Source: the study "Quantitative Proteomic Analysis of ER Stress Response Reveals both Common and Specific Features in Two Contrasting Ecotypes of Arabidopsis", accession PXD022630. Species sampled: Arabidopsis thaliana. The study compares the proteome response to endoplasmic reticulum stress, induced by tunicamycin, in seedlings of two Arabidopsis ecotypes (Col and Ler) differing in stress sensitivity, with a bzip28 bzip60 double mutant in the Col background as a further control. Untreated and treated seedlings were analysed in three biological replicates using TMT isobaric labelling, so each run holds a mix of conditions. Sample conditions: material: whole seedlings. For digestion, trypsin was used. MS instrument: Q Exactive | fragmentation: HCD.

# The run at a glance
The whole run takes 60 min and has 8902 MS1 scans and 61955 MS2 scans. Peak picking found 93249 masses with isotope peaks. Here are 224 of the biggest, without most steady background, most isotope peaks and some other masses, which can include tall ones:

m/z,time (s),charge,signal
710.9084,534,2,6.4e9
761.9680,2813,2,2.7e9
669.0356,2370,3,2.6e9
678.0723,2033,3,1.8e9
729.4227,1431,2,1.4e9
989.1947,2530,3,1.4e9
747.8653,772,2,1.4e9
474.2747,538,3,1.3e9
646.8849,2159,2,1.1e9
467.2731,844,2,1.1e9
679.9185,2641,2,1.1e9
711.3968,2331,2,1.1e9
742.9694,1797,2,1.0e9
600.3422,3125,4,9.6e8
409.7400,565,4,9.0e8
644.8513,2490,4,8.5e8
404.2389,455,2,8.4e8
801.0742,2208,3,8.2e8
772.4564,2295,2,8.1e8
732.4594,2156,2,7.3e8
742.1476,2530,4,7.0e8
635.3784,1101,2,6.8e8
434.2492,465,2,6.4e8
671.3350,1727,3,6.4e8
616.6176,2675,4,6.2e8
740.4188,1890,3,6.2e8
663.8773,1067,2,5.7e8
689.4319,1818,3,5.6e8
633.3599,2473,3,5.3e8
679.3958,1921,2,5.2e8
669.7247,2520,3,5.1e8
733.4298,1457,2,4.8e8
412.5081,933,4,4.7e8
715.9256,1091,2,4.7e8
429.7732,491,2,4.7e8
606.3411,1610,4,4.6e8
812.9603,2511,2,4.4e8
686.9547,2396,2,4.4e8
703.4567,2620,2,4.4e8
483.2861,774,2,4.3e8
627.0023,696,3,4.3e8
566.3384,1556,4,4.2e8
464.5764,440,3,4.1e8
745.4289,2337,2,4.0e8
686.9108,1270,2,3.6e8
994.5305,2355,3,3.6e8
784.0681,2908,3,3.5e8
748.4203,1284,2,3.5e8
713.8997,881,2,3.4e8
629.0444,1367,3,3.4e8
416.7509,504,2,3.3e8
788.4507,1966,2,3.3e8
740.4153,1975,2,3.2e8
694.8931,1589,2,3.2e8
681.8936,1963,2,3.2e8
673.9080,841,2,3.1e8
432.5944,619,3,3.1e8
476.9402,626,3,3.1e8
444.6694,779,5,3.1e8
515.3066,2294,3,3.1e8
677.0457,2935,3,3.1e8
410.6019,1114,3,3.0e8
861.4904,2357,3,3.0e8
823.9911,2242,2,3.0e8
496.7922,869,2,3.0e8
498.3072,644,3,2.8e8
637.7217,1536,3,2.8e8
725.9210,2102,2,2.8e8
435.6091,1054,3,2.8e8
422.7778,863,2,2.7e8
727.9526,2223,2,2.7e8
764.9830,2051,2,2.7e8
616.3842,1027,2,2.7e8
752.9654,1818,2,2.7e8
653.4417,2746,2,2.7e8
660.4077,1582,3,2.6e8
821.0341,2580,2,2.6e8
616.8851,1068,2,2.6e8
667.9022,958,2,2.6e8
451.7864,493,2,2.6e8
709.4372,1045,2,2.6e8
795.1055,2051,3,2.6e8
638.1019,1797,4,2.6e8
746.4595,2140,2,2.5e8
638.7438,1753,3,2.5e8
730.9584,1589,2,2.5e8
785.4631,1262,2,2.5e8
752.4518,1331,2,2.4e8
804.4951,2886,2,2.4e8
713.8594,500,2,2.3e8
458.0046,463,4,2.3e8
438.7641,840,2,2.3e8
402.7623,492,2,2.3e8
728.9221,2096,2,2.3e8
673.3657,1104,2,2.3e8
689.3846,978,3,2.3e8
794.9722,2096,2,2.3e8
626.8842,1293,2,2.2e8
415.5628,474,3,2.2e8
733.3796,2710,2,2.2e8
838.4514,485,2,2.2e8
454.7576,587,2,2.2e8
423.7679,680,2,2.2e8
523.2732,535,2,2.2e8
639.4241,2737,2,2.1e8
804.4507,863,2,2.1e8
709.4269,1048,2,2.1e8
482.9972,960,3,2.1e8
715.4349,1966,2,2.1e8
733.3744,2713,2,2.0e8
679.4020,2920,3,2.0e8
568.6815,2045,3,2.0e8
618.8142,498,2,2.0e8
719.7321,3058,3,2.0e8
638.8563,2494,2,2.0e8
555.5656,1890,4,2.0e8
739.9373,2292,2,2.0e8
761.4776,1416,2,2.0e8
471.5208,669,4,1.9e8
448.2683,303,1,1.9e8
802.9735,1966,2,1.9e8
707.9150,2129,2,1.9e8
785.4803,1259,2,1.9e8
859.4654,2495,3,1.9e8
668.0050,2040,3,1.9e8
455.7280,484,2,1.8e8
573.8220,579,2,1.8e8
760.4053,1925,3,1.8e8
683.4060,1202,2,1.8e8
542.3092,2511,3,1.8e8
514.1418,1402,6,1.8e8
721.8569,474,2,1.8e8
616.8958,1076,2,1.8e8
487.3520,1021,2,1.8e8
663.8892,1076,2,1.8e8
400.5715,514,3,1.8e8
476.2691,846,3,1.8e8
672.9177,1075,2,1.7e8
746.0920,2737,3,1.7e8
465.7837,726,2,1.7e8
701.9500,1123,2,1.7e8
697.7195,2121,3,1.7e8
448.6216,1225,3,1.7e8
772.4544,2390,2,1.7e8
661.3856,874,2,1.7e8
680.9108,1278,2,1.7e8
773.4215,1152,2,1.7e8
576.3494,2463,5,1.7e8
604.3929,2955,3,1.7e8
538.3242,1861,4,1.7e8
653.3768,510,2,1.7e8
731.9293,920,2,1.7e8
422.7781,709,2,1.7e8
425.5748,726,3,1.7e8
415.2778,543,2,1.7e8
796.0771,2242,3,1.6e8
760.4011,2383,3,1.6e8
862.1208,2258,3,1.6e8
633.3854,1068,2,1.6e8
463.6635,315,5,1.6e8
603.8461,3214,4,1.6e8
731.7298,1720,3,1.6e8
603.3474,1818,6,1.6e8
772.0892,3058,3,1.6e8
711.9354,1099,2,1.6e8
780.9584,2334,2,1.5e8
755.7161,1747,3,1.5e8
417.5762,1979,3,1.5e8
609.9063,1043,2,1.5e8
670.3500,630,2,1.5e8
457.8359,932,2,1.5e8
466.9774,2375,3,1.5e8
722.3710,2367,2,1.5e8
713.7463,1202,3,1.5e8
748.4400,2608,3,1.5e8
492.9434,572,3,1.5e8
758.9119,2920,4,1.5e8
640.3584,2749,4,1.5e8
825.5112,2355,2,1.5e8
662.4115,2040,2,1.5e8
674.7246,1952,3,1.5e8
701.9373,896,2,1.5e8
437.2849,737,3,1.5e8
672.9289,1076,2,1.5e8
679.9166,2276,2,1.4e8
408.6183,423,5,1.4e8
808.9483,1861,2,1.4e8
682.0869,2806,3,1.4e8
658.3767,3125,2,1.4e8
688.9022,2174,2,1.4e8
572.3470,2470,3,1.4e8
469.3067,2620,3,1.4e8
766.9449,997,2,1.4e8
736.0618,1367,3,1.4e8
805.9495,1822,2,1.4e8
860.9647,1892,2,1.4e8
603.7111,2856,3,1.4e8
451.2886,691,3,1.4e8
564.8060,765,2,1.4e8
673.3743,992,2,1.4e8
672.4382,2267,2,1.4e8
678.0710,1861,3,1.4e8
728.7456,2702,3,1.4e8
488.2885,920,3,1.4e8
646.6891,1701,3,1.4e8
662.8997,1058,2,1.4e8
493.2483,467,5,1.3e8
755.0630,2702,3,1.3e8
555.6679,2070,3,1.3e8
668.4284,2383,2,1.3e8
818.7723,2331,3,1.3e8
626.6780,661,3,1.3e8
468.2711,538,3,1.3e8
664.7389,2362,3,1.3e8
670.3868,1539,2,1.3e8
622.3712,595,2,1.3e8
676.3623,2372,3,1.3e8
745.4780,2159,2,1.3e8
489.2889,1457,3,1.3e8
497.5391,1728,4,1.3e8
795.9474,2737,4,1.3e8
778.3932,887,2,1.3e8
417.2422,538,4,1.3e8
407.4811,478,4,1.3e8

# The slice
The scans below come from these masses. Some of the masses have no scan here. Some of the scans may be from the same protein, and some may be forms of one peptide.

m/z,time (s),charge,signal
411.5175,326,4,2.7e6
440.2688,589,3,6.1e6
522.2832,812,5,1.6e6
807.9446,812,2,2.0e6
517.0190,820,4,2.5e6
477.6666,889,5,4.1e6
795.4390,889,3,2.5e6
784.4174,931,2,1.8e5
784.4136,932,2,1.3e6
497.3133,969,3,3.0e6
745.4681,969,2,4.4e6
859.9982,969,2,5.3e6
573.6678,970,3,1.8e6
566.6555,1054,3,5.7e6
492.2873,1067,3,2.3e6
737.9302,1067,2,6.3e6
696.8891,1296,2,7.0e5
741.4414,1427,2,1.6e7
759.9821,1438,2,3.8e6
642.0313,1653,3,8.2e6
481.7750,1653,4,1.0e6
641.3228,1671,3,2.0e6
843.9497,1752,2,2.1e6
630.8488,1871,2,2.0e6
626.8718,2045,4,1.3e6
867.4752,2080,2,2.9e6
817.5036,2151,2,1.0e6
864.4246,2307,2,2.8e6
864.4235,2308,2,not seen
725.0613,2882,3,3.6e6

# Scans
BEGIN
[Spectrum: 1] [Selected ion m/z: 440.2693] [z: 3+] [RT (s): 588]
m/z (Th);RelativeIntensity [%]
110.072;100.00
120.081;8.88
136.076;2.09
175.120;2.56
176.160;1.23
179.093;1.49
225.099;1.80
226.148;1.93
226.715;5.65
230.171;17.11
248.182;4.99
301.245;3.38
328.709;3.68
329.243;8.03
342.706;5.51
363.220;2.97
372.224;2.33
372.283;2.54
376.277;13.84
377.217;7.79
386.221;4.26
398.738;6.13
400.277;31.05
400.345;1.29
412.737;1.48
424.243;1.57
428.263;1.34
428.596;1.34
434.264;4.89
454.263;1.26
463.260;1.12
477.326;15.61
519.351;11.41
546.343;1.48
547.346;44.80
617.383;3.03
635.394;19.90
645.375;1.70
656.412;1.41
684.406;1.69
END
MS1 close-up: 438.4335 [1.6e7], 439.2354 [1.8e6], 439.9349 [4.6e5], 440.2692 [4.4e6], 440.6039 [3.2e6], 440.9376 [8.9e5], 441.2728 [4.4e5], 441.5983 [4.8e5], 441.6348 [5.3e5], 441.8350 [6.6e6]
Best hit: (tmt)-VAFHSATK(tmt)
How sure: 90%
Ions assigned:
* 110.072 = H immonium
* 547.346 = b3+
* 400.277 = b2+
* 635.394 = y4+
* 230.171 = whole tag
* 477.326 = y2+
* 376.277 = y1+
* 519.351 = a3+
* 120.081 = F immonium
* 329.243 = b1+
* 377.217 = b5-H2O++
* 342.706 = b4++
* 434.264 = prec-H2O+++
* 386.221 = b5++
* 301.245 = a1+
* 617.383 = y4-H2O+
* 372.283 = a2+
* 225.099 = int. HS
* 684.406 = b4+
* 412.737 = b6-H2O++
* 656.412 = a4+
* 463.260 = b7-H2O++

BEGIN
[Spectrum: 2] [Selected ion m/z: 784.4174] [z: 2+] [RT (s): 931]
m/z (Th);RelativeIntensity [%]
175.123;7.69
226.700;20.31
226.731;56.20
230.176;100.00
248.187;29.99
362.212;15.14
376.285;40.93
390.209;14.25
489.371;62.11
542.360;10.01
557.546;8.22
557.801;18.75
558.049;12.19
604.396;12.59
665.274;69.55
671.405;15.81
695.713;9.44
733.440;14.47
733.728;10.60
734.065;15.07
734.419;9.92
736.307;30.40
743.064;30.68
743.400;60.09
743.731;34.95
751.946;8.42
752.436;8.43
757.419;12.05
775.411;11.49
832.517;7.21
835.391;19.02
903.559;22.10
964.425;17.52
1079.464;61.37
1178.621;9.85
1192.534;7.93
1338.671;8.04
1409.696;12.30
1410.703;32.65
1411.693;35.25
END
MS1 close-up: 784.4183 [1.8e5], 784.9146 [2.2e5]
Best hit: (tmt)-C(cam)C(cam)DAVEDIK(tmt)
How sure: 99%
Ions assigned:
* 230.176 = whole tag
* 665.274 = b3+
* 489.371 = y2+
* 1079.464 = b7+
* 376.285 = y1+
* 736.307 = b4+
* 903.559 = y6+
* 835.391 = b5+
* 964.425 = b6+
* 362.212 = a1+
* 733.440 = y4+
* 390.209 = b1+
* 604.396 = y3+
* 775.411 = prec-H2O++
* 1178.621 = y8+
* 1192.534 = b8+
* 832.517 = y5+

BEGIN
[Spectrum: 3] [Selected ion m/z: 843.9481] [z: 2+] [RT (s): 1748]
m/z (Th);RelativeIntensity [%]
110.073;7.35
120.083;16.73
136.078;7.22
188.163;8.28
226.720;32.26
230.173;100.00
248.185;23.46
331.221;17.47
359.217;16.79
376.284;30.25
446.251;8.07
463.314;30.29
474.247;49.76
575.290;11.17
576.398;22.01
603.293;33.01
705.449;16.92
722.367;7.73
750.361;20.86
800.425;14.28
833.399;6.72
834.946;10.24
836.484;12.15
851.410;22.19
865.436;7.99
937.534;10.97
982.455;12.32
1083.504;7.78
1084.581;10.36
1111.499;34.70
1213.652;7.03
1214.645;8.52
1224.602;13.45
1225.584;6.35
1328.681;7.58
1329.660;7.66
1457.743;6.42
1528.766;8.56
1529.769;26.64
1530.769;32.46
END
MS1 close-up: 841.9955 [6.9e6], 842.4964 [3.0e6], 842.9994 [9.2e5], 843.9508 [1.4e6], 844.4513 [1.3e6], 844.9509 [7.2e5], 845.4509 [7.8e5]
Best hit: (tmt)-EDEFTMELSK(tmt)
How sure: 99%
Ions assigned:
* 230.173 = whole tag
* 474.247 = b2+
* 1111.499 = b7+
* 603.293 = b3+
* 463.314 = y2+
* 376.284 = y1+
* 851.410 = b5+
* 576.398 = y3+
* 750.361 = b4+
* 331.221 = a1+
* 705.449 = y4+
* 359.217 = b1+
* 120.083 = F immonium
* 1224.602 = b8+
* 982.455 = b6+
* 836.484 = y5+
* 575.290 = a3+
* 937.534 = y6+
* 834.946 = prec-H2O++
* 1214.645 = y8+ iso1
* 446.251 = a2+
* 1083.504 = a7+
* 722.367 = a4+
* 1328.681 = y9+
* 1213.652 = y8+
* 833.399 = b5-H2O+

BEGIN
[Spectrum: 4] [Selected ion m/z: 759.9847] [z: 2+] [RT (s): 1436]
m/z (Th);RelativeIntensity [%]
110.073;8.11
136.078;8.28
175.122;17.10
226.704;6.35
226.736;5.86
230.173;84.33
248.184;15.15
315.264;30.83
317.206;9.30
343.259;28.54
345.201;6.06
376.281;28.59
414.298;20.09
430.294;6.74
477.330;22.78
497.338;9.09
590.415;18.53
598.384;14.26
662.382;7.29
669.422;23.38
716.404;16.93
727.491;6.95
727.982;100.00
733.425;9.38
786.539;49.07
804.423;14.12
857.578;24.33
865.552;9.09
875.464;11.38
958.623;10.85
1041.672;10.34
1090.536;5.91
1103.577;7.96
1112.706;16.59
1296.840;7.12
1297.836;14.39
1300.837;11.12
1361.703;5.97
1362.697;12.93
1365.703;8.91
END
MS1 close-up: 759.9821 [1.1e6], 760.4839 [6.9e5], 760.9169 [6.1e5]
Best hit: (tmt)-IAM(ox)TAPVITK(tmt)
How sure: 99%
Ions assigned:
* 727.982 = prec-CH4SO++
* 230.173 = whole tag
* 786.539 = y5+
* 315.264 = a1+
* 376.281 = y1+
* 343.259 = b1+
* 857.578 = y6+
* 669.422 = b5-CH4SO+
* 477.330 = y2+
* 414.298 = b2+
* 590.415 = y3+
* 1112.706 = y9-CH4SO+
* 598.384 = b4-CH4SO+
* 958.623 = y7+
* 1041.672 = y8-CH4SO+
* 733.425 = b5+
* 865.552 = b7-CH4SO+
* 497.338 = b3-CH4SO+
* 662.382 = b4+

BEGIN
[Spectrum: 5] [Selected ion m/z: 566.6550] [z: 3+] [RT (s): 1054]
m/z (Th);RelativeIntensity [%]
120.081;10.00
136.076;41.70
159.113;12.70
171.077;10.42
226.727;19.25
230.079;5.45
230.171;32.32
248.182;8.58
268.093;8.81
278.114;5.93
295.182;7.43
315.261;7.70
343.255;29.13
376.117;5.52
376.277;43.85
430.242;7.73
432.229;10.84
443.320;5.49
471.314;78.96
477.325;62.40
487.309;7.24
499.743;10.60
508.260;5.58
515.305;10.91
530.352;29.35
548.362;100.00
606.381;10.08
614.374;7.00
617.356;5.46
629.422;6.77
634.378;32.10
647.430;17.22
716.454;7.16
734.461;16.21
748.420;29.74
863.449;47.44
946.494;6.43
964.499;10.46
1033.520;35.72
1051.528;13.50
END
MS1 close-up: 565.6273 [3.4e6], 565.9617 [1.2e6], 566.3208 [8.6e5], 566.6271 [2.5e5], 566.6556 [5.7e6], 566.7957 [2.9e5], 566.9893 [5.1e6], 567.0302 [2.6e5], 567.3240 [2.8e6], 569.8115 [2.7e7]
Best hit: (tmt)-LQYNDTSVATK(tmt)
How sure: 90%
Ions assigned:
* 548.362 = y3+
* 471.314 = b2+
* 477.325 = y2+
* 863.449 = b5+
* 376.277 = y1+
* 136.076 = Y immonium
* 1033.520 = b7-H2O+
* 230.171 = whole tag
* 634.378 = b3+
* 748.420 = b4+
* 530.352 = y3-H2O+
* 343.255 = b1+
* 647.430 = y4+
* 734.461 = y5+
* 1051.528 = b7+
* 964.499 = b6+
* 606.381 = a3+
* 315.261 = a1+
* 716.454 = y5-H2O+
* 629.422 = y4-H2O+
* 946.494 = b6-H2O+
* 278.114 = int. YN
* 443.320 = a2+
* 617.356 = b3-NH3+
* 230.079 = int. ND

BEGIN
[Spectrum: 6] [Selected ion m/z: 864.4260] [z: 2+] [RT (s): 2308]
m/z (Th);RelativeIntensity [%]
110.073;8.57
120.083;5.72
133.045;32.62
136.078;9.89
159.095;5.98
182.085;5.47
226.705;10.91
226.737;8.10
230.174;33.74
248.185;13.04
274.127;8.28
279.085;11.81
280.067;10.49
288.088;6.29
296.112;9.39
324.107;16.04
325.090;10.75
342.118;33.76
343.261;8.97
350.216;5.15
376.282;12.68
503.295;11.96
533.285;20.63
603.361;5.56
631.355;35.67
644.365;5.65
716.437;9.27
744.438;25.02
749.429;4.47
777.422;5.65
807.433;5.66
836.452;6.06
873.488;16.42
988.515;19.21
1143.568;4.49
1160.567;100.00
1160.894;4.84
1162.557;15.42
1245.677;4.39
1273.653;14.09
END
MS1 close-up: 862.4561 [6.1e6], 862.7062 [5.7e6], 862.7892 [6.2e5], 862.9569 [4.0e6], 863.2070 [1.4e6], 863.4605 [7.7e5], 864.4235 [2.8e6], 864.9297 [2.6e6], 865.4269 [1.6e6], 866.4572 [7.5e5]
Best hit: (tmt)-LC(cam)QIEDGDIIC(cam)Y
How sure: 99%
Ions assigned:
* 1160.567 = b8+
* 631.355 = b3+
* 342.118 = y2+
* 230.174 = whole tag
* 133.045 = C(cam) immonium
* 744.438 = b4+
* 988.515 = b6+
* 873.488 = b5+
* 324.107 = y2-H2O+
* 1273.653 = b9+
* 503.295 = b2+
* 136.078 = Y immonium
* 716.437 = a4+
* 343.261 = b1+
* 274.127 = int. IC(cam)
* 288.088 = int. DGD
* 603.361 = a3+
* 182.085 = y1+

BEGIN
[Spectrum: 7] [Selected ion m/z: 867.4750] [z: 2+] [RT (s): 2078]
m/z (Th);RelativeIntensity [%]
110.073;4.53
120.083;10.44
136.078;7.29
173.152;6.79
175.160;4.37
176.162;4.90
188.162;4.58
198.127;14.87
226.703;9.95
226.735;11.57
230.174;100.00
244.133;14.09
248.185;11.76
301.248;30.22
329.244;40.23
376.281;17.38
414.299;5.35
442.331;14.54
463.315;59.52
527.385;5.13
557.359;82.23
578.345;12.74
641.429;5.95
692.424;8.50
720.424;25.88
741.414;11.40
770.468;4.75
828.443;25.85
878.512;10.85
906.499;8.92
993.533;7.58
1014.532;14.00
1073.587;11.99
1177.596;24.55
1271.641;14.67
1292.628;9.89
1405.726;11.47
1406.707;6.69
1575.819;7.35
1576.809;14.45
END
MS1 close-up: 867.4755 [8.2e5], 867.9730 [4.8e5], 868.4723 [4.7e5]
Best hit: (tmt)-VLDYWSYDSK(tmt)
How sure: 99%
Ions assigned:
* 230.174 = whole tag
* 557.359 = b3+
* 463.315 = y2+
* 329.244 = b1+
* 301.248 = a1+
* 720.424 = b4+
* 828.443 = y5+
* 1177.596 = y7+
* 376.281 = y1+
* 1271.641 = b8+
* 442.331 = b2+
* 1014.532 = y6+
* 578.345 = y3+
* 1405.726 = y9+
* 741.414 = y4+
* 878.512 = a5+
* 1292.628 = y8+
* 906.499 = b5+
* 692.424 = a4+
* 993.533 = b6+
* 136.078 = Y immonium
* 1406.707 = y9+ iso1

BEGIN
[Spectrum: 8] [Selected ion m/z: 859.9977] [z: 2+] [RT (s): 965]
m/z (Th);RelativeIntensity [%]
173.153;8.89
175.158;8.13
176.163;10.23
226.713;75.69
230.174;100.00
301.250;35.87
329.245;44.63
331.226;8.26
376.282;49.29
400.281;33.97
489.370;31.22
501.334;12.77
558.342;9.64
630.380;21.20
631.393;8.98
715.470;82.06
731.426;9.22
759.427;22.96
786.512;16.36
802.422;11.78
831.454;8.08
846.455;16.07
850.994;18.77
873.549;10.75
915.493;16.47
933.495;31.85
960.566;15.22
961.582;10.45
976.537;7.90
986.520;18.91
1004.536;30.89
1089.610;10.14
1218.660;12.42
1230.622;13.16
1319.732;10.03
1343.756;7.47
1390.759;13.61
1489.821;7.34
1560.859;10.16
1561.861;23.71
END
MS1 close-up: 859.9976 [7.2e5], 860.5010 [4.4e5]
Best hit: (tmt)-VATEESSAPEIK(tmt)
How sure: 99%
Ions assigned:
* 230.174 = whole tag
* 715.470 = y4+
* 376.282 = y1+
* 329.245 = b1+
* 301.250 = a1+
* 400.281 = b2+
* 933.495 = b7+
* 489.370 = y2+
* 1004.536 = b8+
* 759.427 = b5+
* 630.380 = b4+
* 986.520 = b8-H2O+
* 850.994 = prec-H2O++
* 915.493 = b7-H2O+
* 786.512 = y5+
* 846.455 = b6+
* 960.566 = y7+
* 1390.759 = y11+
* 1230.622 = b10+
* 501.334 = b3+
* 1218.660 = y9+
* 873.549 = y6+
* 961.582 = y7+ iso1
* 1089.610 = y8+
* 1319.732 = y10+
* 731.426 = a5+
* 631.393 = b4+ iso1
* 976.537 = a8+

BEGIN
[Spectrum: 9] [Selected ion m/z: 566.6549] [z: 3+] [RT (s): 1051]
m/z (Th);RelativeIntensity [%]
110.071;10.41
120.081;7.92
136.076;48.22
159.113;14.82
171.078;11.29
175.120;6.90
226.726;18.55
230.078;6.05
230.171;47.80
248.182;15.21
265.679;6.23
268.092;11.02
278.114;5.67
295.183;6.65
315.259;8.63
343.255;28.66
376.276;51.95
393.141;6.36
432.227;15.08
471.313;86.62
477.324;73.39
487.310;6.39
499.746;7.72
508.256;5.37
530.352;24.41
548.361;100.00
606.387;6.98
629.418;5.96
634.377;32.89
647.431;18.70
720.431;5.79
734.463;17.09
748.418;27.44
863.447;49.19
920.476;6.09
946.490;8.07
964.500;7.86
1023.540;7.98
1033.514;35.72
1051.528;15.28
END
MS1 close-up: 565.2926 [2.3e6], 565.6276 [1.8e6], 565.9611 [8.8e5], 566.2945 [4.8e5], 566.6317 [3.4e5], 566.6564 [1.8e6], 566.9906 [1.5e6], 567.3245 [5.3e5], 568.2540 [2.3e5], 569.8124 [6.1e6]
Same precursor as scan 5 and at about the same time. Shared peaks include that scan's b5+, b6+, b7+, y1+, y2+, y3+, y4+ and y5+.
Best hit: (tmt)-LQYNDTSVATK(tmt)
How sure: 90%
Ions assigned:
* 548.361 = y3+
* 471.313 = b2+
* 477.324 = y2+
* 376.276 = y1+
* 863.447 = b5+
* 136.076 = Y immonium
* 230.171 = whole tag
* 1033.514 = b7-H2O+
* 634.377 = b3+
* 343.255 = b1+
* 748.418 = b4+
* 530.352 = y3-H2O+
* 647.431 = y4+
* 734.463 = y5+
* 1051.528 = b7+
* 315.259 = a1+
* 946.490 = b6-H2O+
* 1023.540 = a7+
* 964.500 = b6+
* 606.387 = a3+
* 393.141 = int. YND
* 265.679 = y3-H2O++
* 230.078 = int. ND
* 629.418 = y4-H2O+
* 720.431 = a4+
* 278.114 = int. YN

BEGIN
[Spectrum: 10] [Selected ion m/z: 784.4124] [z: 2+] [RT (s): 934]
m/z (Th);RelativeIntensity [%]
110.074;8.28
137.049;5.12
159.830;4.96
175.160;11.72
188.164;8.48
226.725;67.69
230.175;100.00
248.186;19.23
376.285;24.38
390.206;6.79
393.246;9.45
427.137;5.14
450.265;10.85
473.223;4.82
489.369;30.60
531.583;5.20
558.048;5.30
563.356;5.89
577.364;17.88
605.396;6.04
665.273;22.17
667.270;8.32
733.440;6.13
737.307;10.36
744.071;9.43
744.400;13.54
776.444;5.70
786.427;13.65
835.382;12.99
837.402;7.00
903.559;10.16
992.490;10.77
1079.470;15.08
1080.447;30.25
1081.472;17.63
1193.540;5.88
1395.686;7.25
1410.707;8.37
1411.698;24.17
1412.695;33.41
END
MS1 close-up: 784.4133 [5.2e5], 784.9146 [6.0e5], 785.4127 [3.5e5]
Same precursor as scan 2 and at about the same time. The peaks in common include scan 2's b1+, b3+, b5+, b7+, y1+, y2+, y4+ and y6+.
Best hit: (tmt)-C(cam)C(cam)DAVEDIK(tmt)
How sure: 99%
Ions assigned:
* 230.175 = whole tag
* 489.369 = y2+
* 376.285 = y1+
* 665.273 = b3+
* 1079.470 = b7+
* 835.382 = b5+
* 903.559 = y6+
* 390.206 = b1+
* 733.440 = y4+

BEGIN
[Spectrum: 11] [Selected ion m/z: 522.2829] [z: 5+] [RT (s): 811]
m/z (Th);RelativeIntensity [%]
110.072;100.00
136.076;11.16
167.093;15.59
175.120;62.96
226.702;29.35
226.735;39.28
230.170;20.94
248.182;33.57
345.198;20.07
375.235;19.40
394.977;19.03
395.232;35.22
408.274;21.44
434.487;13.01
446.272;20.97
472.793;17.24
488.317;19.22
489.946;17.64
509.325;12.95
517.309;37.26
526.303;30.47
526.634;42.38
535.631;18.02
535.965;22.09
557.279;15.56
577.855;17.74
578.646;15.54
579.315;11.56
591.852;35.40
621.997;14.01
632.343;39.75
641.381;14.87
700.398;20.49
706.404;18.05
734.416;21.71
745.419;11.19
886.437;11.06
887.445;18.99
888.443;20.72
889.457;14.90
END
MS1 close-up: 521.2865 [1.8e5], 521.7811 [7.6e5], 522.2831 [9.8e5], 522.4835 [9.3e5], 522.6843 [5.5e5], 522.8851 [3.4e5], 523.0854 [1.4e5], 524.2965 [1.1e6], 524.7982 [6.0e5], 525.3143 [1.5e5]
Best hit: (tmt)-K(tmt)IDETHVEGHEELDAASLR
How sure: 90%
Ions assigned:
* 110.072 = H immonium
* 175.120 = y1+
* 632.343 = y6+
* 517.309 = y5+
* 591.852 = b6++
* 535.965 = b10+++ iso1
* 734.416 = b9++
* 408.274 = b3++
* 446.272 = y4+
* 230.170 = whole tag
* 375.235 = y3+
* 535.631 = b10+++
* 489.946 = b9+++
* 472.793 = b4++
* 578.646 = b11+++
* 641.381 = b7++
* 745.419 = y7+

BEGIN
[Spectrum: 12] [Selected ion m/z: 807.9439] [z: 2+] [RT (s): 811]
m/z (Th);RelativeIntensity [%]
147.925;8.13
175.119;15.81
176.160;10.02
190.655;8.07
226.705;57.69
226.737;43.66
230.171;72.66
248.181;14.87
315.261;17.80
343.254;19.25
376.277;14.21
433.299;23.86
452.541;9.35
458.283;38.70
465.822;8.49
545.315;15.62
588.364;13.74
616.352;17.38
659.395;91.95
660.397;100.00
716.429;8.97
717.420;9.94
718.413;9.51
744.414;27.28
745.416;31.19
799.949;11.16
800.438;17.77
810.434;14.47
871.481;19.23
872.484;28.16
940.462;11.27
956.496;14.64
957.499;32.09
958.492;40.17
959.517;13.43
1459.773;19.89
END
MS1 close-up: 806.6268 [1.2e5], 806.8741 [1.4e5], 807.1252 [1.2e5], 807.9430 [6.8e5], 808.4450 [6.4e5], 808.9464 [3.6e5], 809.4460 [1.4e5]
Best hit: (tmt)-LDSAQPDPEGK(tmt)
How sure: 90%
Ions assigned:
* 659.395 = y4+
* 230.171 = whole tag
* 458.283 = b2+
* 744.414 = b5+
* 433.299 = y2+
* 343.254 = b1+
* 871.481 = y6+
* 315.261 = a1+
* 616.352 = b4+
* 545.315 = b3+
* 956.496 = b7+
* 376.277 = y1+
* 588.364 = a4+

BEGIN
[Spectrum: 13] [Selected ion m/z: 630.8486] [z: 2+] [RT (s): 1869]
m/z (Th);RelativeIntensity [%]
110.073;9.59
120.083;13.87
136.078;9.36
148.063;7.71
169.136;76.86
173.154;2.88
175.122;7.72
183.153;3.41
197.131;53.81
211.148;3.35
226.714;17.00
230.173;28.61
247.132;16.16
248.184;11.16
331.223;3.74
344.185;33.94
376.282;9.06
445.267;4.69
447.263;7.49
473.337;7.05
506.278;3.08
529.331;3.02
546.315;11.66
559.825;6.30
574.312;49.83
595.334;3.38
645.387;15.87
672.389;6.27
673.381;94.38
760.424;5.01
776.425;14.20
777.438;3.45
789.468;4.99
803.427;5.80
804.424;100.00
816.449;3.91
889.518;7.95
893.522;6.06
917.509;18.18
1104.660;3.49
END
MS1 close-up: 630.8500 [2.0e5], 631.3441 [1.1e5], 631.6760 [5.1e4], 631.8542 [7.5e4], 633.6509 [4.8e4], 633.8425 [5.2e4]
Best hit: (tmt)-TNEVMIPVE
How sure: 99%
Ions assigned:
* 804.424 = b5+
* 673.381 = b4+
* 169.136 = int. PV-CO
* 197.131 = int. PV
* 574.312 = b3+
* 344.185 = y3+
* 230.173 = whole tag
* 917.509 = b6+
* 247.132 = y2+
* 645.387 = a4+
* 776.425 = a5+
* 546.315 = a3+
* 889.518 = a6+
* 148.063 = y1+
* 445.267 = b2+
* 331.223 = b1+
* 777.438 = a5+ iso1
* 183.153 = int. IP-CO
* 211.148 = int. IP

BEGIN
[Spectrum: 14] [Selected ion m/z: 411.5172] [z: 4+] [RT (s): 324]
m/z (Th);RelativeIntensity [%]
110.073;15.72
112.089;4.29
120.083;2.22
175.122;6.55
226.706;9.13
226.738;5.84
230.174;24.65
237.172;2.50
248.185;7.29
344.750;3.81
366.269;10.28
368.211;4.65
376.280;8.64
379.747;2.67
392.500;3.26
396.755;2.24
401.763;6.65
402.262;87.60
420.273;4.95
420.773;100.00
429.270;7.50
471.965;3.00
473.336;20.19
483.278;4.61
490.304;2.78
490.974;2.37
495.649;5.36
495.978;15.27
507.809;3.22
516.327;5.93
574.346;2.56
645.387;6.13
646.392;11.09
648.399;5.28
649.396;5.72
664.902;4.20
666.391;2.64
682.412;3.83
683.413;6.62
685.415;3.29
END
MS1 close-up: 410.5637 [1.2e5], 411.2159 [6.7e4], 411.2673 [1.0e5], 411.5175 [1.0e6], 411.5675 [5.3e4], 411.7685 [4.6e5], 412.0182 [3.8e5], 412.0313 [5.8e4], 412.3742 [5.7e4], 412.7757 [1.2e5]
Best hit: (tmt)-TK(tmt)DPNRPK(tmt)
How sure: 95%
Ions assigned:
* 420.773 = y5++
* 402.262 = b3++
* 230.174 = whole tag
* 473.336 = y2+
* 376.280 = y1+
* 648.399 = y7-NH3++
* 368.211 = int. PNR
* 112.089 = R-NH3 immonium
* 344.750 = b2++
* 507.809 = b5++
* 237.172 = y2++

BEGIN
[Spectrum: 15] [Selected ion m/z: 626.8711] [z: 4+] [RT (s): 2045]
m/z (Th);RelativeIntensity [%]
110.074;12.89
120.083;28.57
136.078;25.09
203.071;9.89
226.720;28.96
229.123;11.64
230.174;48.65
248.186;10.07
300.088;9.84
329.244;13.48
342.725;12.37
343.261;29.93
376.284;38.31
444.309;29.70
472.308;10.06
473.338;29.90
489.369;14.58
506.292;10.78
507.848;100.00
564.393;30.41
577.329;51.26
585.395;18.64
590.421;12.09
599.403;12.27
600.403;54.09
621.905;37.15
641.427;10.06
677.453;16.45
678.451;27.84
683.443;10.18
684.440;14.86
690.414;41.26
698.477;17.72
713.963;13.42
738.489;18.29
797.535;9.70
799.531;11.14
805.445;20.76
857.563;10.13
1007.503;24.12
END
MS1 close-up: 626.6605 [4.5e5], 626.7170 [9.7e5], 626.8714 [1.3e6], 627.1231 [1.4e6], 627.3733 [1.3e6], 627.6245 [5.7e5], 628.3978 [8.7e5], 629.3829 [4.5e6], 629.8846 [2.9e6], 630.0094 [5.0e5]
Best hit: (tmt)-EFAIDSDAALDLPSK(tmt)PK(tmt)
How sure: 99%
Ions assigned:
* 507.848 = y5++
* 577.329 = b3+
* 230.174 = whole tag
* 690.414 = b4+
* 376.284 = y1+
* 621.905 = y7++
* 564.393 = y6++
* 473.338 = y2+
* 120.083 = F immonium
* 678.451 = y8++
* 1007.503 = b7+
* 805.445 = b5+
* 713.963 = y9++
* 229.123 = int. ID
* 506.292 = b2+
* 203.071 = int. DS

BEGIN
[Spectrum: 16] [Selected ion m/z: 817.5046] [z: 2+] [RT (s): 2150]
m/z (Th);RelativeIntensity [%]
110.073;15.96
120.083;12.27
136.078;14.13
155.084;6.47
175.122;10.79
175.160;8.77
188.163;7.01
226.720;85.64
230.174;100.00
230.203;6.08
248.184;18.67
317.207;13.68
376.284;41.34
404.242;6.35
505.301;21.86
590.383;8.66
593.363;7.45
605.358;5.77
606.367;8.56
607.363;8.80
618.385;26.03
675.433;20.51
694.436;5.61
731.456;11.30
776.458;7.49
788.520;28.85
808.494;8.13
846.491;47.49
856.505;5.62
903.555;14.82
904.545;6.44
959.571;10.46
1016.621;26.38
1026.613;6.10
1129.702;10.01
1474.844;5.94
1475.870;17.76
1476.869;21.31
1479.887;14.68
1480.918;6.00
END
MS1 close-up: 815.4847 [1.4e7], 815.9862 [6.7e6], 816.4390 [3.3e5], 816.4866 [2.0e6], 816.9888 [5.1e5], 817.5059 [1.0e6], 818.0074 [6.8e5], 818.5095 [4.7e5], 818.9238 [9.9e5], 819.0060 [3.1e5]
Best hit: (tmt)-SSTLLDLGIEK(tmt)
How sure: 99%
Ions assigned:
* 230.174 = whole tag
* 846.491 = b6+
* 376.284 = y1+
* 788.520 = y5+
* 1016.621 = b8+
* 618.385 = b4+
* 505.301 = b3+
* 675.433 = y4+
* 903.555 = y6+
* 317.207 = b1+
* 731.456 = b5+
* 959.571 = b7+
* 1129.702 = b9+
* 607.363 = y9-NH3++
* 590.383 = a4+
* 808.494 = prec-H2O++
* 904.545 = y6+ iso1
* 404.242 = b2+

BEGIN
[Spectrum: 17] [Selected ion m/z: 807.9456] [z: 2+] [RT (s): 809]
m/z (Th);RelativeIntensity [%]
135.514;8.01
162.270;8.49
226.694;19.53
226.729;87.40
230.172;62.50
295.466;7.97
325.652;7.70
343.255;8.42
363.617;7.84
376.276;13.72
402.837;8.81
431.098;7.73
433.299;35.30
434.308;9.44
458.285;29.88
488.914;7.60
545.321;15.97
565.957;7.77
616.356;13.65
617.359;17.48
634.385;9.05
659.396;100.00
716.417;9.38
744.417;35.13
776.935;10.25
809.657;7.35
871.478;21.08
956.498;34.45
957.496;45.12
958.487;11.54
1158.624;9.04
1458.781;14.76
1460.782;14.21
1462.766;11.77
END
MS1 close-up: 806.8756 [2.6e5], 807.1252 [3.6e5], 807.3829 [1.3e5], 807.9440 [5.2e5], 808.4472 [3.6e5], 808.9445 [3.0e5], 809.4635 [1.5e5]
The same precursor as scan 12 and at about the same time. The peaks in common include that scan's b3+, b4+, b5+, b7+, y1+, y2+, y4+ and y6+.
Best hit: (tmt)-LDSAQPDPEGK(tmt)
How sure: 99%
Ions assigned:
* 659.396 = y4+
* 230.172 = whole tag
* 433.299 = y2+
* 744.417 = b5+
* 956.498 = b7+
* 458.285 = b2+
* 871.478 = y6+
* 545.321 = b3+
* 376.276 = y1+
* 616.356 = b4+
* 434.308 = y2+ iso1
* 716.417 = a5+
* 343.255 = b1+

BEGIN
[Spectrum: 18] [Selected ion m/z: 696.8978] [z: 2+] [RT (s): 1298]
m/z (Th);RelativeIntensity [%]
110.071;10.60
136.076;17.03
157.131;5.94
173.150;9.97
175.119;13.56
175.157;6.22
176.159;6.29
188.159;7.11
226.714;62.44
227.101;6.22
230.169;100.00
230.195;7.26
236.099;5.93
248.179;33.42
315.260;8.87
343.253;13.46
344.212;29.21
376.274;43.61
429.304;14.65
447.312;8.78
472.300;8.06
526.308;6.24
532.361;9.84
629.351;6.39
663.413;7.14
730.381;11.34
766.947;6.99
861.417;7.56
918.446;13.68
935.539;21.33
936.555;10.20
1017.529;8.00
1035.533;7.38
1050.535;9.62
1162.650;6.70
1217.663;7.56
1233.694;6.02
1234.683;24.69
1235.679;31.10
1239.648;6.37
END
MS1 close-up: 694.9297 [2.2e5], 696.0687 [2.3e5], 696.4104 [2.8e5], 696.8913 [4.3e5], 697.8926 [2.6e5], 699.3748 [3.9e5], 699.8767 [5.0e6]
Best hit: (tmt)-LEEEMGVK(tmt)
How sure: 95%
Ions assigned:
* 230.169 = whole tag
* 376.274 = y1+
* 918.446 = b6+
* 343.253 = b1+
* 730.381 = b4+
* 532.361 = y3+
* 1050.535 = y7+
* 315.260 = a1+
* 472.300 = b2+
* 1017.529 = b7+
* 861.417 = b5+
* 663.413 = y4+

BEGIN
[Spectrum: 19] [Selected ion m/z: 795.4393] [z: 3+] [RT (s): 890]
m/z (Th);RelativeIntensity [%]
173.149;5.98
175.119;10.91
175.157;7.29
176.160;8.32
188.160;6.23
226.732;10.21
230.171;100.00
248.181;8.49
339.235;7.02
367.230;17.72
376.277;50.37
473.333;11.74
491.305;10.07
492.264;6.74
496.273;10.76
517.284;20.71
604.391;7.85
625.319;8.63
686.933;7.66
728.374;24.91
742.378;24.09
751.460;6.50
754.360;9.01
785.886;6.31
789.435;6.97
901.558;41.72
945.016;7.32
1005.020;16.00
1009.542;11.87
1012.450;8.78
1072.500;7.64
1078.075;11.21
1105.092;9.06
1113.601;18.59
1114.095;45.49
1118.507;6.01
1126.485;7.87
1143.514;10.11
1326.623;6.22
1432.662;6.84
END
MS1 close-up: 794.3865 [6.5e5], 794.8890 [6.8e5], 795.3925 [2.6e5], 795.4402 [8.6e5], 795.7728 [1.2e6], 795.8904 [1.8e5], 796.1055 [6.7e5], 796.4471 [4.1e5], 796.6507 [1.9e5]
Best hit: (tmt)-HEEEEENK(tmt)PSLLDK(tmt)
How sure: 99%
Ions assigned:
* 230.171 = whole tag
* 376.277 = y1+
* 901.558 = y6+
* 742.378 = b8++
* 367.230 = b1+
* 1005.020 = b13++
* 1009.542 = y13++
* 496.273 = b2+
* 491.305 = y2+
* 754.360 = b4+
* 1012.450 = b6+
* 625.319 = b3+
* 1126.485 = b7+
* 604.391 = y3+
* 686.933 = y8++
* 945.016 = y12++
* 339.235 = a1+
* 789.435 = prec-H2O+++
* 751.460 = y9++

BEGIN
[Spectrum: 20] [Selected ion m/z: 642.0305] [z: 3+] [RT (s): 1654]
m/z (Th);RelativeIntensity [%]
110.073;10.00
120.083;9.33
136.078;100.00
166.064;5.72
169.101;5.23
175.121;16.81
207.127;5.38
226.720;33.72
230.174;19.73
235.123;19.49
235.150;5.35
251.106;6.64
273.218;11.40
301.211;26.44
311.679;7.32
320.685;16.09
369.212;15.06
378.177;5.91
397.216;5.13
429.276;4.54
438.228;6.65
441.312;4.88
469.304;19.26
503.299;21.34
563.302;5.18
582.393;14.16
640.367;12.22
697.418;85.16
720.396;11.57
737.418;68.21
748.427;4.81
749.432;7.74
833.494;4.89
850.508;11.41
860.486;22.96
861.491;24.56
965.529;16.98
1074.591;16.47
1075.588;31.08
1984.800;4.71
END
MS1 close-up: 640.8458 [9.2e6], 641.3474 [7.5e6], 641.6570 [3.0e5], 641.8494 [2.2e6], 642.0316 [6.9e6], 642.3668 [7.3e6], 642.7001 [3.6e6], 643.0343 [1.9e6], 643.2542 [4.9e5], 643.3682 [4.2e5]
Best hit: (tmt)-APALDYVDIPHSQIR
How sure: 99%
Ions assigned:
* 136.078 = Y immonium
* 697.418 = b5+
* 737.418 = y6+
* 301.211 = b1+
* 861.491 = b6+ iso1
* 860.486 = b6+
* 503.299 = y4+
* 230.174 = whole tag
* 235.123 = int. PH
* 469.304 = b3+
* 965.529 = y8+
* 175.121 = y1+
* 1074.591 = b8+
* 320.685 = y5++
* 369.212 = y6++
* 582.393 = b4+
* 640.367 = y5+
* 720.396 = y6-NH3+
* 850.508 = y7+
* 273.218 = a1+
* 110.073 = H immonium
* 311.679 = y5-H2O++
* 378.177 = int. DYV
* 207.127 = int. PH-CO
* 169.101 = int. PA
* 563.302 = int. PHSQI
* 397.216 = int. PALD
* 441.312 = a3+

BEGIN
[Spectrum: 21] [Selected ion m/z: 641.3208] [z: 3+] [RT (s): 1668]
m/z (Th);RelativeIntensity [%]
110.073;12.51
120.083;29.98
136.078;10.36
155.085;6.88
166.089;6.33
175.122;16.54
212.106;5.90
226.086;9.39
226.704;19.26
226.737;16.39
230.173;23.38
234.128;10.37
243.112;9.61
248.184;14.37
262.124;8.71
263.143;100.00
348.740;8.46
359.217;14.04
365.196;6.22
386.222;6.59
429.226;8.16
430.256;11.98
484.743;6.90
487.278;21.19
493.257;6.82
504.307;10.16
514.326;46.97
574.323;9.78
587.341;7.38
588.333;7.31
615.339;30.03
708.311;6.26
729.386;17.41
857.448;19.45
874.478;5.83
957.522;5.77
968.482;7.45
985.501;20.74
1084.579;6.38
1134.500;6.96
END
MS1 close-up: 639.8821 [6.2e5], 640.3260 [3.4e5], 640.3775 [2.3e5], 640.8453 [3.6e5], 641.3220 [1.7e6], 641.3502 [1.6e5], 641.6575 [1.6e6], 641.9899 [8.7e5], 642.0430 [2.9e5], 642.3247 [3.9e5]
Best hit: (tmt)-EAGQNQQVQNFGEPF
How sure: 99%
Ions assigned:
* 263.143 = y2+
* 615.339 = b4+
* 120.083 = F immonium
* 230.173 = whole tag
* 487.278 = b3+
* 985.501 = b7+
* 857.448 = b6+
* 729.386 = b5+
* 359.217 = b1+
* 430.256 = b2+
* 234.128 = int. NF-CO
* 243.112 = int. QN
* 262.124 = int. NF
* 968.482 = b7-NH3+
* 587.341 = a4+
* 1084.579 = b8+
* 166.089 = y1+
* 957.522 = a7+

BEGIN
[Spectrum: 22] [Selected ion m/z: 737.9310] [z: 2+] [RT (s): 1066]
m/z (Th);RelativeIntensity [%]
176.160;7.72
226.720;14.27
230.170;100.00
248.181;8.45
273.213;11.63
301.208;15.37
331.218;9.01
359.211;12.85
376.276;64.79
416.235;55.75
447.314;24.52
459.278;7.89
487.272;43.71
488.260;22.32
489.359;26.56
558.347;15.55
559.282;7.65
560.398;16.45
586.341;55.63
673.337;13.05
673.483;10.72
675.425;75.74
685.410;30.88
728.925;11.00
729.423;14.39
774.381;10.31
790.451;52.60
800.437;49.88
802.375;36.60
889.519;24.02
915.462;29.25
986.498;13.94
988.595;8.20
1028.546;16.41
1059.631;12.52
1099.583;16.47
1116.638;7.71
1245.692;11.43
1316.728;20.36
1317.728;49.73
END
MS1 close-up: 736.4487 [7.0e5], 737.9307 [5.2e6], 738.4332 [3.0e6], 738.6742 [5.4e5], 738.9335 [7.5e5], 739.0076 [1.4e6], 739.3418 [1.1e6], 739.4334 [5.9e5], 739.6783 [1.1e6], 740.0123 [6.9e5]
Best hit: (tmt)-EEANEIIAK(tmt)
How sure: 90%
Ions assigned:
* 230.170 = whole tag
* 376.276 = y1+
* 802.375 = b5+
* 915.462 = b6+
* 447.314 = y2+
* 488.260 = b2+
* 1099.583 = b8+
* 560.398 = y3+
* 1028.546 = b7+
* 729.423 = prec-NH3++
* 673.337 = b4+
* 359.211 = b1+
* 728.925 = prec-H2O++
* 673.483 = y4+
* 774.381 = a5+
* 331.218 = a1+
* 1116.638 = y8+
* 559.282 = b3+

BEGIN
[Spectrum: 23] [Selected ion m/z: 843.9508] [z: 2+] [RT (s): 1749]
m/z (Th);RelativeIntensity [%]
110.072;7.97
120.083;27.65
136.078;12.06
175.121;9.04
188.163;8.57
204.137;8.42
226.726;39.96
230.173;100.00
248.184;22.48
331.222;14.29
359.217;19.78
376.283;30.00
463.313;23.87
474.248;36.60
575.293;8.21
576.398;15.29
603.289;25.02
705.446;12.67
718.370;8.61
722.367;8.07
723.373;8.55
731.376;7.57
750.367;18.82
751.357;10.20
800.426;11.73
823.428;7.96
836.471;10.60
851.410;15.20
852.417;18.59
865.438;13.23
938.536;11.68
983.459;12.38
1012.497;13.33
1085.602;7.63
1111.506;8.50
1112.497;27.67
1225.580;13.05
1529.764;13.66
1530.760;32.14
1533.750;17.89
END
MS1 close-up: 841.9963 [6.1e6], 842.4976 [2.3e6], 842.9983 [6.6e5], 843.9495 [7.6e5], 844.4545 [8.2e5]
Same precursor as scan 3 and at about the same time. The peaks in common include scan 3's b4+, b5+, b7+, y1+, y2+, y3+, y4+ and y5+.
Best hit: (tmt)-EDEFTMELSK(tmt)
How sure: 99%
Ions assigned:
* 230.173 = whole tag
* 474.248 = b2+
* 376.283 = y1+
* 120.083 = F immonium
* 603.289 = b3+
* 463.313 = y2+
* 359.217 = b1+
* 750.367 = b4+
* 576.398 = y3+
* 851.410 = b5+
* 331.222 = a1+
* 705.446 = y4+
* 836.471 = y5+
* 751.357 = b4+ iso1
* 1111.506 = b7+
* 575.293 = a3+
* 722.367 = a4+

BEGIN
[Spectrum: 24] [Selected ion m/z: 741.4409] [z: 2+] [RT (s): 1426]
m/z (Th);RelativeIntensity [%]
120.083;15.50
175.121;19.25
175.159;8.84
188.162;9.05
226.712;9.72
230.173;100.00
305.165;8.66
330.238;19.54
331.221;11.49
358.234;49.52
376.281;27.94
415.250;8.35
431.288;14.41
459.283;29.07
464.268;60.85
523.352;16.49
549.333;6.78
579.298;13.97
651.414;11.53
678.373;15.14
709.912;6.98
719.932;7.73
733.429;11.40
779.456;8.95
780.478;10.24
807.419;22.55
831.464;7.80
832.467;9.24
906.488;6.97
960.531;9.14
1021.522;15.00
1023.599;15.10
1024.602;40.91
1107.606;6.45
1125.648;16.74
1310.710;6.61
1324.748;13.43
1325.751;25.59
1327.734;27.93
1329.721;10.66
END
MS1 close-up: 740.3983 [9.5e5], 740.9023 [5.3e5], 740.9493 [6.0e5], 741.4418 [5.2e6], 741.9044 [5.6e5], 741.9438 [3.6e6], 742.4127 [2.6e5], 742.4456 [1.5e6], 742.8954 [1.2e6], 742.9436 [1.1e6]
Best hit: (tmt)-QTPFQQFK(tmt)
How sure: 99%
Ions assigned:
* 230.173 = whole tag
* 358.234 = b1+
* 459.283 = b2+
* 376.281 = y1+
* 330.238 = a1+
* 523.352 = y2+
* 120.083 = F immonium
* 1023.599 = y6+
* 431.288 = a2+
* 651.414 = y3+
* 831.464 = b5+

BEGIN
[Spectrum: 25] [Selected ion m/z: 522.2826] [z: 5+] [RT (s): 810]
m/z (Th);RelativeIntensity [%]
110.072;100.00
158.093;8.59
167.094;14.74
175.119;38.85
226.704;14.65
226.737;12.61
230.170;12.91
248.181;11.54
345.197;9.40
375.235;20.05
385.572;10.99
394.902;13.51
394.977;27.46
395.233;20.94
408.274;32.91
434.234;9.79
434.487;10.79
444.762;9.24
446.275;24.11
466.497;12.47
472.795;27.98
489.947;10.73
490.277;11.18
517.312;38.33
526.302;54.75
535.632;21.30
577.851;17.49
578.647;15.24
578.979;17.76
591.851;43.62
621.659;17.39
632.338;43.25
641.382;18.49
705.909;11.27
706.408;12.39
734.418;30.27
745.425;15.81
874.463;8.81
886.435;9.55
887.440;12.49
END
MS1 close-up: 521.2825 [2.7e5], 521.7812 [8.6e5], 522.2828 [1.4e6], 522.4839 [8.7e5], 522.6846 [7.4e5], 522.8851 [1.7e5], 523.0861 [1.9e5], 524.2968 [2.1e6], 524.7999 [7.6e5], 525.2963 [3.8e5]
Same precursor as scan 11 and at about the same time. Shared peaks include that scan's b10+++, b11+++, y1+, y3+, y4+, y5+, y6+ and y7+.
Best hit: (tmt)-K(tmt)IDETHVEGHEELDAASLR
How sure: 90%
Ions assigned:
* 110.072 = H immonium
* 591.851 = b6++
* 632.338 = y6+
* 175.119 = y1+
* 517.312 = y5+
* 408.274 = b3++
* 734.418 = b9++
* 472.795 = b4++
* 446.275 = y4+
* 535.632 = b10+++
* 375.235 = y3+
* 641.382 = b7++
* 578.979 = b11+++ iso1
* 621.659 = b12+++
* 745.425 = y7+
* 578.647 = b11+++
* 394.902 = b6+++
* 230.170 = whole tag
* 706.408 = b8++ iso1
* 705.909 = b8++
* 490.277 = b9+++ iso1
* 489.947 = b9+++
* 874.463 = y8+
* 158.093 = y1-NH3+

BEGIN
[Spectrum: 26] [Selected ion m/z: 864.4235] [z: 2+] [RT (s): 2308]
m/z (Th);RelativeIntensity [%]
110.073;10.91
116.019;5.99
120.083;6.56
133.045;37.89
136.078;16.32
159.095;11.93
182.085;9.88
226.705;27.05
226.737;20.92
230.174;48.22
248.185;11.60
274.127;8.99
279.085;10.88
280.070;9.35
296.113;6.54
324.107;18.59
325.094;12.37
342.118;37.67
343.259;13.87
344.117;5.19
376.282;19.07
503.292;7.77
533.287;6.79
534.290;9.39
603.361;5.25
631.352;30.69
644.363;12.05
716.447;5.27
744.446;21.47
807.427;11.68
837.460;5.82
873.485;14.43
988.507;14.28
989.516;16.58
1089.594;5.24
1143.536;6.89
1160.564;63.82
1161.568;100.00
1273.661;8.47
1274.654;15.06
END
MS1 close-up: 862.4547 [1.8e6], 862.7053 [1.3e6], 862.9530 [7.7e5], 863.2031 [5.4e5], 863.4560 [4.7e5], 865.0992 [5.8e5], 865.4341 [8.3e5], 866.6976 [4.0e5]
The same precursor as scan 6 and at about the same time. Shared peaks include scan 6's b3+, b4+, b5+, b6+, b8+, b9+, y1+ and y2+.
Best hit: (tmt)-LC(cam)QIEDGDIIC(cam)Y
How sure: 99%
Ions assigned:
* 1160.564 = b8+
* 230.174 = whole tag
* 133.045 = C(cam) immonium
* 342.118 = y2+
* 631.352 = b3+
* 744.446 = b4+
* 324.107 = y2-H2O+
* 989.516 = b6+ iso1
* 136.078 = Y immonium
* 873.485 = b5+
* 988.507 = b6+
* 343.259 = b1+
* 182.085 = y1+
* 1273.661 = b9+
* 503.292 = b2+
* 1143.536 = b8-NH3+
* 716.447 = a4+
* 603.361 = a3+

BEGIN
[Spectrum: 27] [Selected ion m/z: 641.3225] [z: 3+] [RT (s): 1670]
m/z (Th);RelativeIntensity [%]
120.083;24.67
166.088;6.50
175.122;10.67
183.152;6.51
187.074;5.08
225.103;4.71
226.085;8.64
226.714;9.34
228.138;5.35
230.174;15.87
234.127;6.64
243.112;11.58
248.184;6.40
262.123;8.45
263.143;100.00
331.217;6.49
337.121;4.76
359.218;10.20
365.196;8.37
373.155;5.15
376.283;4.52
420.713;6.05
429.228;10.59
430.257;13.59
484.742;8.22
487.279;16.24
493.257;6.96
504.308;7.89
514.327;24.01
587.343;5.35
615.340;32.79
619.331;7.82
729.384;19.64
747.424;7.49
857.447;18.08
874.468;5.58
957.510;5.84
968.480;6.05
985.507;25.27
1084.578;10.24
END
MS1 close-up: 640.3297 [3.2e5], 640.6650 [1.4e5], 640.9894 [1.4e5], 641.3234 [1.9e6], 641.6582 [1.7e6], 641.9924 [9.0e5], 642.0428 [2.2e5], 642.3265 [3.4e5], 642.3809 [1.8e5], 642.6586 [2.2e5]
The same precursor as scan 21 and at about the same time. Recurring here: scan 21's b3+, b4+, b5+, b6+, b7+, b8+, y1+ and y2+.
Best hit: (tmt)-EAGQNQQVQNFGEPF
How sure: 99%
Ions assigned:
* 263.143 = y2+
* 615.340 = b4+
* 985.507 = b7+
* 120.083 = F immonium
* 729.384 = b5+
* 857.447 = b6+
* 487.279 = b3+
* 230.174 = whole tag
* 430.257 = b2+
* 243.112 = int. QN
* 1084.578 = b8+
* 359.218 = b1+
* 262.123 = int. NF
* 234.127 = int. NF-CO
* 166.088 = y1+
* 968.480 = b7-NH3+
* 957.510 = a7+
* 228.138 = int. QV
* 587.343 = a4+
* 187.074 = int. GE

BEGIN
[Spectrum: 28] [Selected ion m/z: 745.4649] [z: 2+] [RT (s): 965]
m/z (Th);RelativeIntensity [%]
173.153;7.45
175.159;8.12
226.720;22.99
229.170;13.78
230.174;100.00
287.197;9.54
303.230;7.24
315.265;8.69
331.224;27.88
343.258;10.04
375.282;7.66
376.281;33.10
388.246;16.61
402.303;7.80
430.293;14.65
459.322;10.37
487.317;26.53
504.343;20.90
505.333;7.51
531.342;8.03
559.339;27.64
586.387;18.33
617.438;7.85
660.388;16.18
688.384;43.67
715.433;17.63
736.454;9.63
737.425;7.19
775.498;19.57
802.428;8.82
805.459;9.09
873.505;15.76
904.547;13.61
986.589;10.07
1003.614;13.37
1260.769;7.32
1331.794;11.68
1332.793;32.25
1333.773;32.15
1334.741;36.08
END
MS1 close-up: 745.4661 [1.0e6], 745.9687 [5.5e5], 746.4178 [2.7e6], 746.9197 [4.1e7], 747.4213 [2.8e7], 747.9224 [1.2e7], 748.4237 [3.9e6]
Best hit: (tmt)-GTVVEGTIQK(tmt)
How sure: 99%
Ions assigned:
* 230.174 = whole tag
* 376.281 = y1+
* 487.317 = b3+
* 504.343 = y2+
* 775.498 = y5+
* 586.387 = b4+
* 715.433 = b5+
* 388.246 = b2+
* 873.505 = b7+
* 904.547 = y6+
* 1003.614 = y7+
* 459.322 = a3+
* 986.589 = b8+
* 736.454 = prec-H2O++
* 287.197 = b1+

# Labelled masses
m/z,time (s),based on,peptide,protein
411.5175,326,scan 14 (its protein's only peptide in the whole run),(tmt)-TK(tmt)DPNRPK(tmt),HMGB5 (rests on one peptide)
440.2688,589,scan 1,(tmt)-VAFHSATK(tmt),UBP13
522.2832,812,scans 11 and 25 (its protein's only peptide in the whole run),(tmt)-K(tmt)IDETHVEGHEELDAASLR,HAM1 (rests on one peptide)
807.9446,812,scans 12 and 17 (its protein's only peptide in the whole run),(tmt)-LDSAQPDPEGK(tmt),APX6 (rests on one peptide)
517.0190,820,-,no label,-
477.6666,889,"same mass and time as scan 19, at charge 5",(tmt)-HEEEEENK(tmt)PSLLDK(tmt),ERD10
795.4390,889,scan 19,(tmt)-HEEEEENK(tmt)PSLLDK(tmt),ERD10
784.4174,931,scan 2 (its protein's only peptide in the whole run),(tmt)-C(cam)C(cam)DAVEDIK(tmt),LTPG1 (rests on one peptide)
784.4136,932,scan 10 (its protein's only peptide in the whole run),(tmt)-C(cam)C(cam)DAVEDIK(tmt),LTPG1 (rests on one peptide)
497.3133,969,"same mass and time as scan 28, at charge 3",(tmt)-GTVVEGTIQK(tmt),UBP13
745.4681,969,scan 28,(tmt)-GTVVEGTIQK(tmt),UBP13
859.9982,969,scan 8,(tmt)-VATEESSAPEIK(tmt),ERD10
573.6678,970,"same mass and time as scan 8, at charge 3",(tmt)-VATEESSAPEIK(tmt),ERD10
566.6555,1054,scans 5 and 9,(tmt)-LQYNDTSVATK(tmt),UBP13 (or a close relative)
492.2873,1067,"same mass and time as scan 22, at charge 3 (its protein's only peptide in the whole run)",(tmt)-EEANEIIAK(tmt),Large ribosomal subunit protein bL12 C-terminal domain-containing protein (A0A384L0Y5) (rests on one peptide)
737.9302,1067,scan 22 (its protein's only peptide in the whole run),(tmt)-EEANEIIAK(tmt),Large ribosomal subunit protein bL12 C-terminal domain-containing protein (A0A384L0Y5) (rests on one peptide)
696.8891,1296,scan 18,(tmt)-LEEEMGVK(tmt),K Homology domain-containing protein (A0A384KSP6)
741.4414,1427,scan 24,(tmt)-QTPFQQFK(tmt),UBP13 (or a close relative)
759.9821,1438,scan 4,(tmt)-IAM(ox)TAPVITK(tmt),SOUL-1
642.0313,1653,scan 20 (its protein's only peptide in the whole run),(tmt)-APALDYVDIPHSQIR,At1g54220 (rests on one peptide)
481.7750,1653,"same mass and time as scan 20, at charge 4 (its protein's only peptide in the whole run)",(tmt)-APALDYVDIPHSQIR,At1g54220 (rests on one peptide)
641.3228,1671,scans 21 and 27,(tmt)-EAGQNQQVQNFGEPF,UBP13
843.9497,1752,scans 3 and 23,(tmt)-EDEFTMELSK(tmt),UBP13
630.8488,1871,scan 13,(tmt)-TNEVMIPVE,SOUL-1
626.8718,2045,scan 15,(tmt)-EFAIDSDAALDLPSK(tmt)PK(tmt),EMB2360
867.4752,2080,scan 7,(tmt)-VLDYWSYDSK(tmt),UBP13 (or a close relative)
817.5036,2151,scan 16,(tmt)-SSTLLDLGIEK(tmt),K Homology domain-containing protein (A0A384KSP6)
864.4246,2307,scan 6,(tmt)-LC(cam)QIEDGDIIC(cam)Y,UBP13
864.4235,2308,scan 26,(tmt)-LC(cam)QIEDGDIIC(cam)Y,UBP13
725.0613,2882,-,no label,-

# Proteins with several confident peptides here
- Scans 1, 3, 5, 6, 7, 9, 21, 23, 24, 26, 27 and 28: 8 peptides of Ubiquitin C-terminal hydrolase 13 (UBP13, Q84WU2). These scans cover residues 183-192, 252-262, 298-307, 602-609, 763-774, 813-822, 904-911 and 1004-1018 of its 1115 residues. 3 of the peptides could also come from a close relative.
- Scans 4 and 13: 2 peptides of SOUL heme-binding family protein (SOUL-1, F4IRX7). These scans cover residues 104-113 and 238-246 of its 246 residues.
- Scans 8 and 19: 2 peptides of Dehydrin ERD10 (ERD10, P42759). These scans cover residues 17-28 and 87-100 of its 260 residues.
- Scans 16 and 18: 2 peptides of K Homology domain-containing protein (At3g16230, A0A384KSP6). These scans cover residues 127-134 and 258-268 of its 449 residues.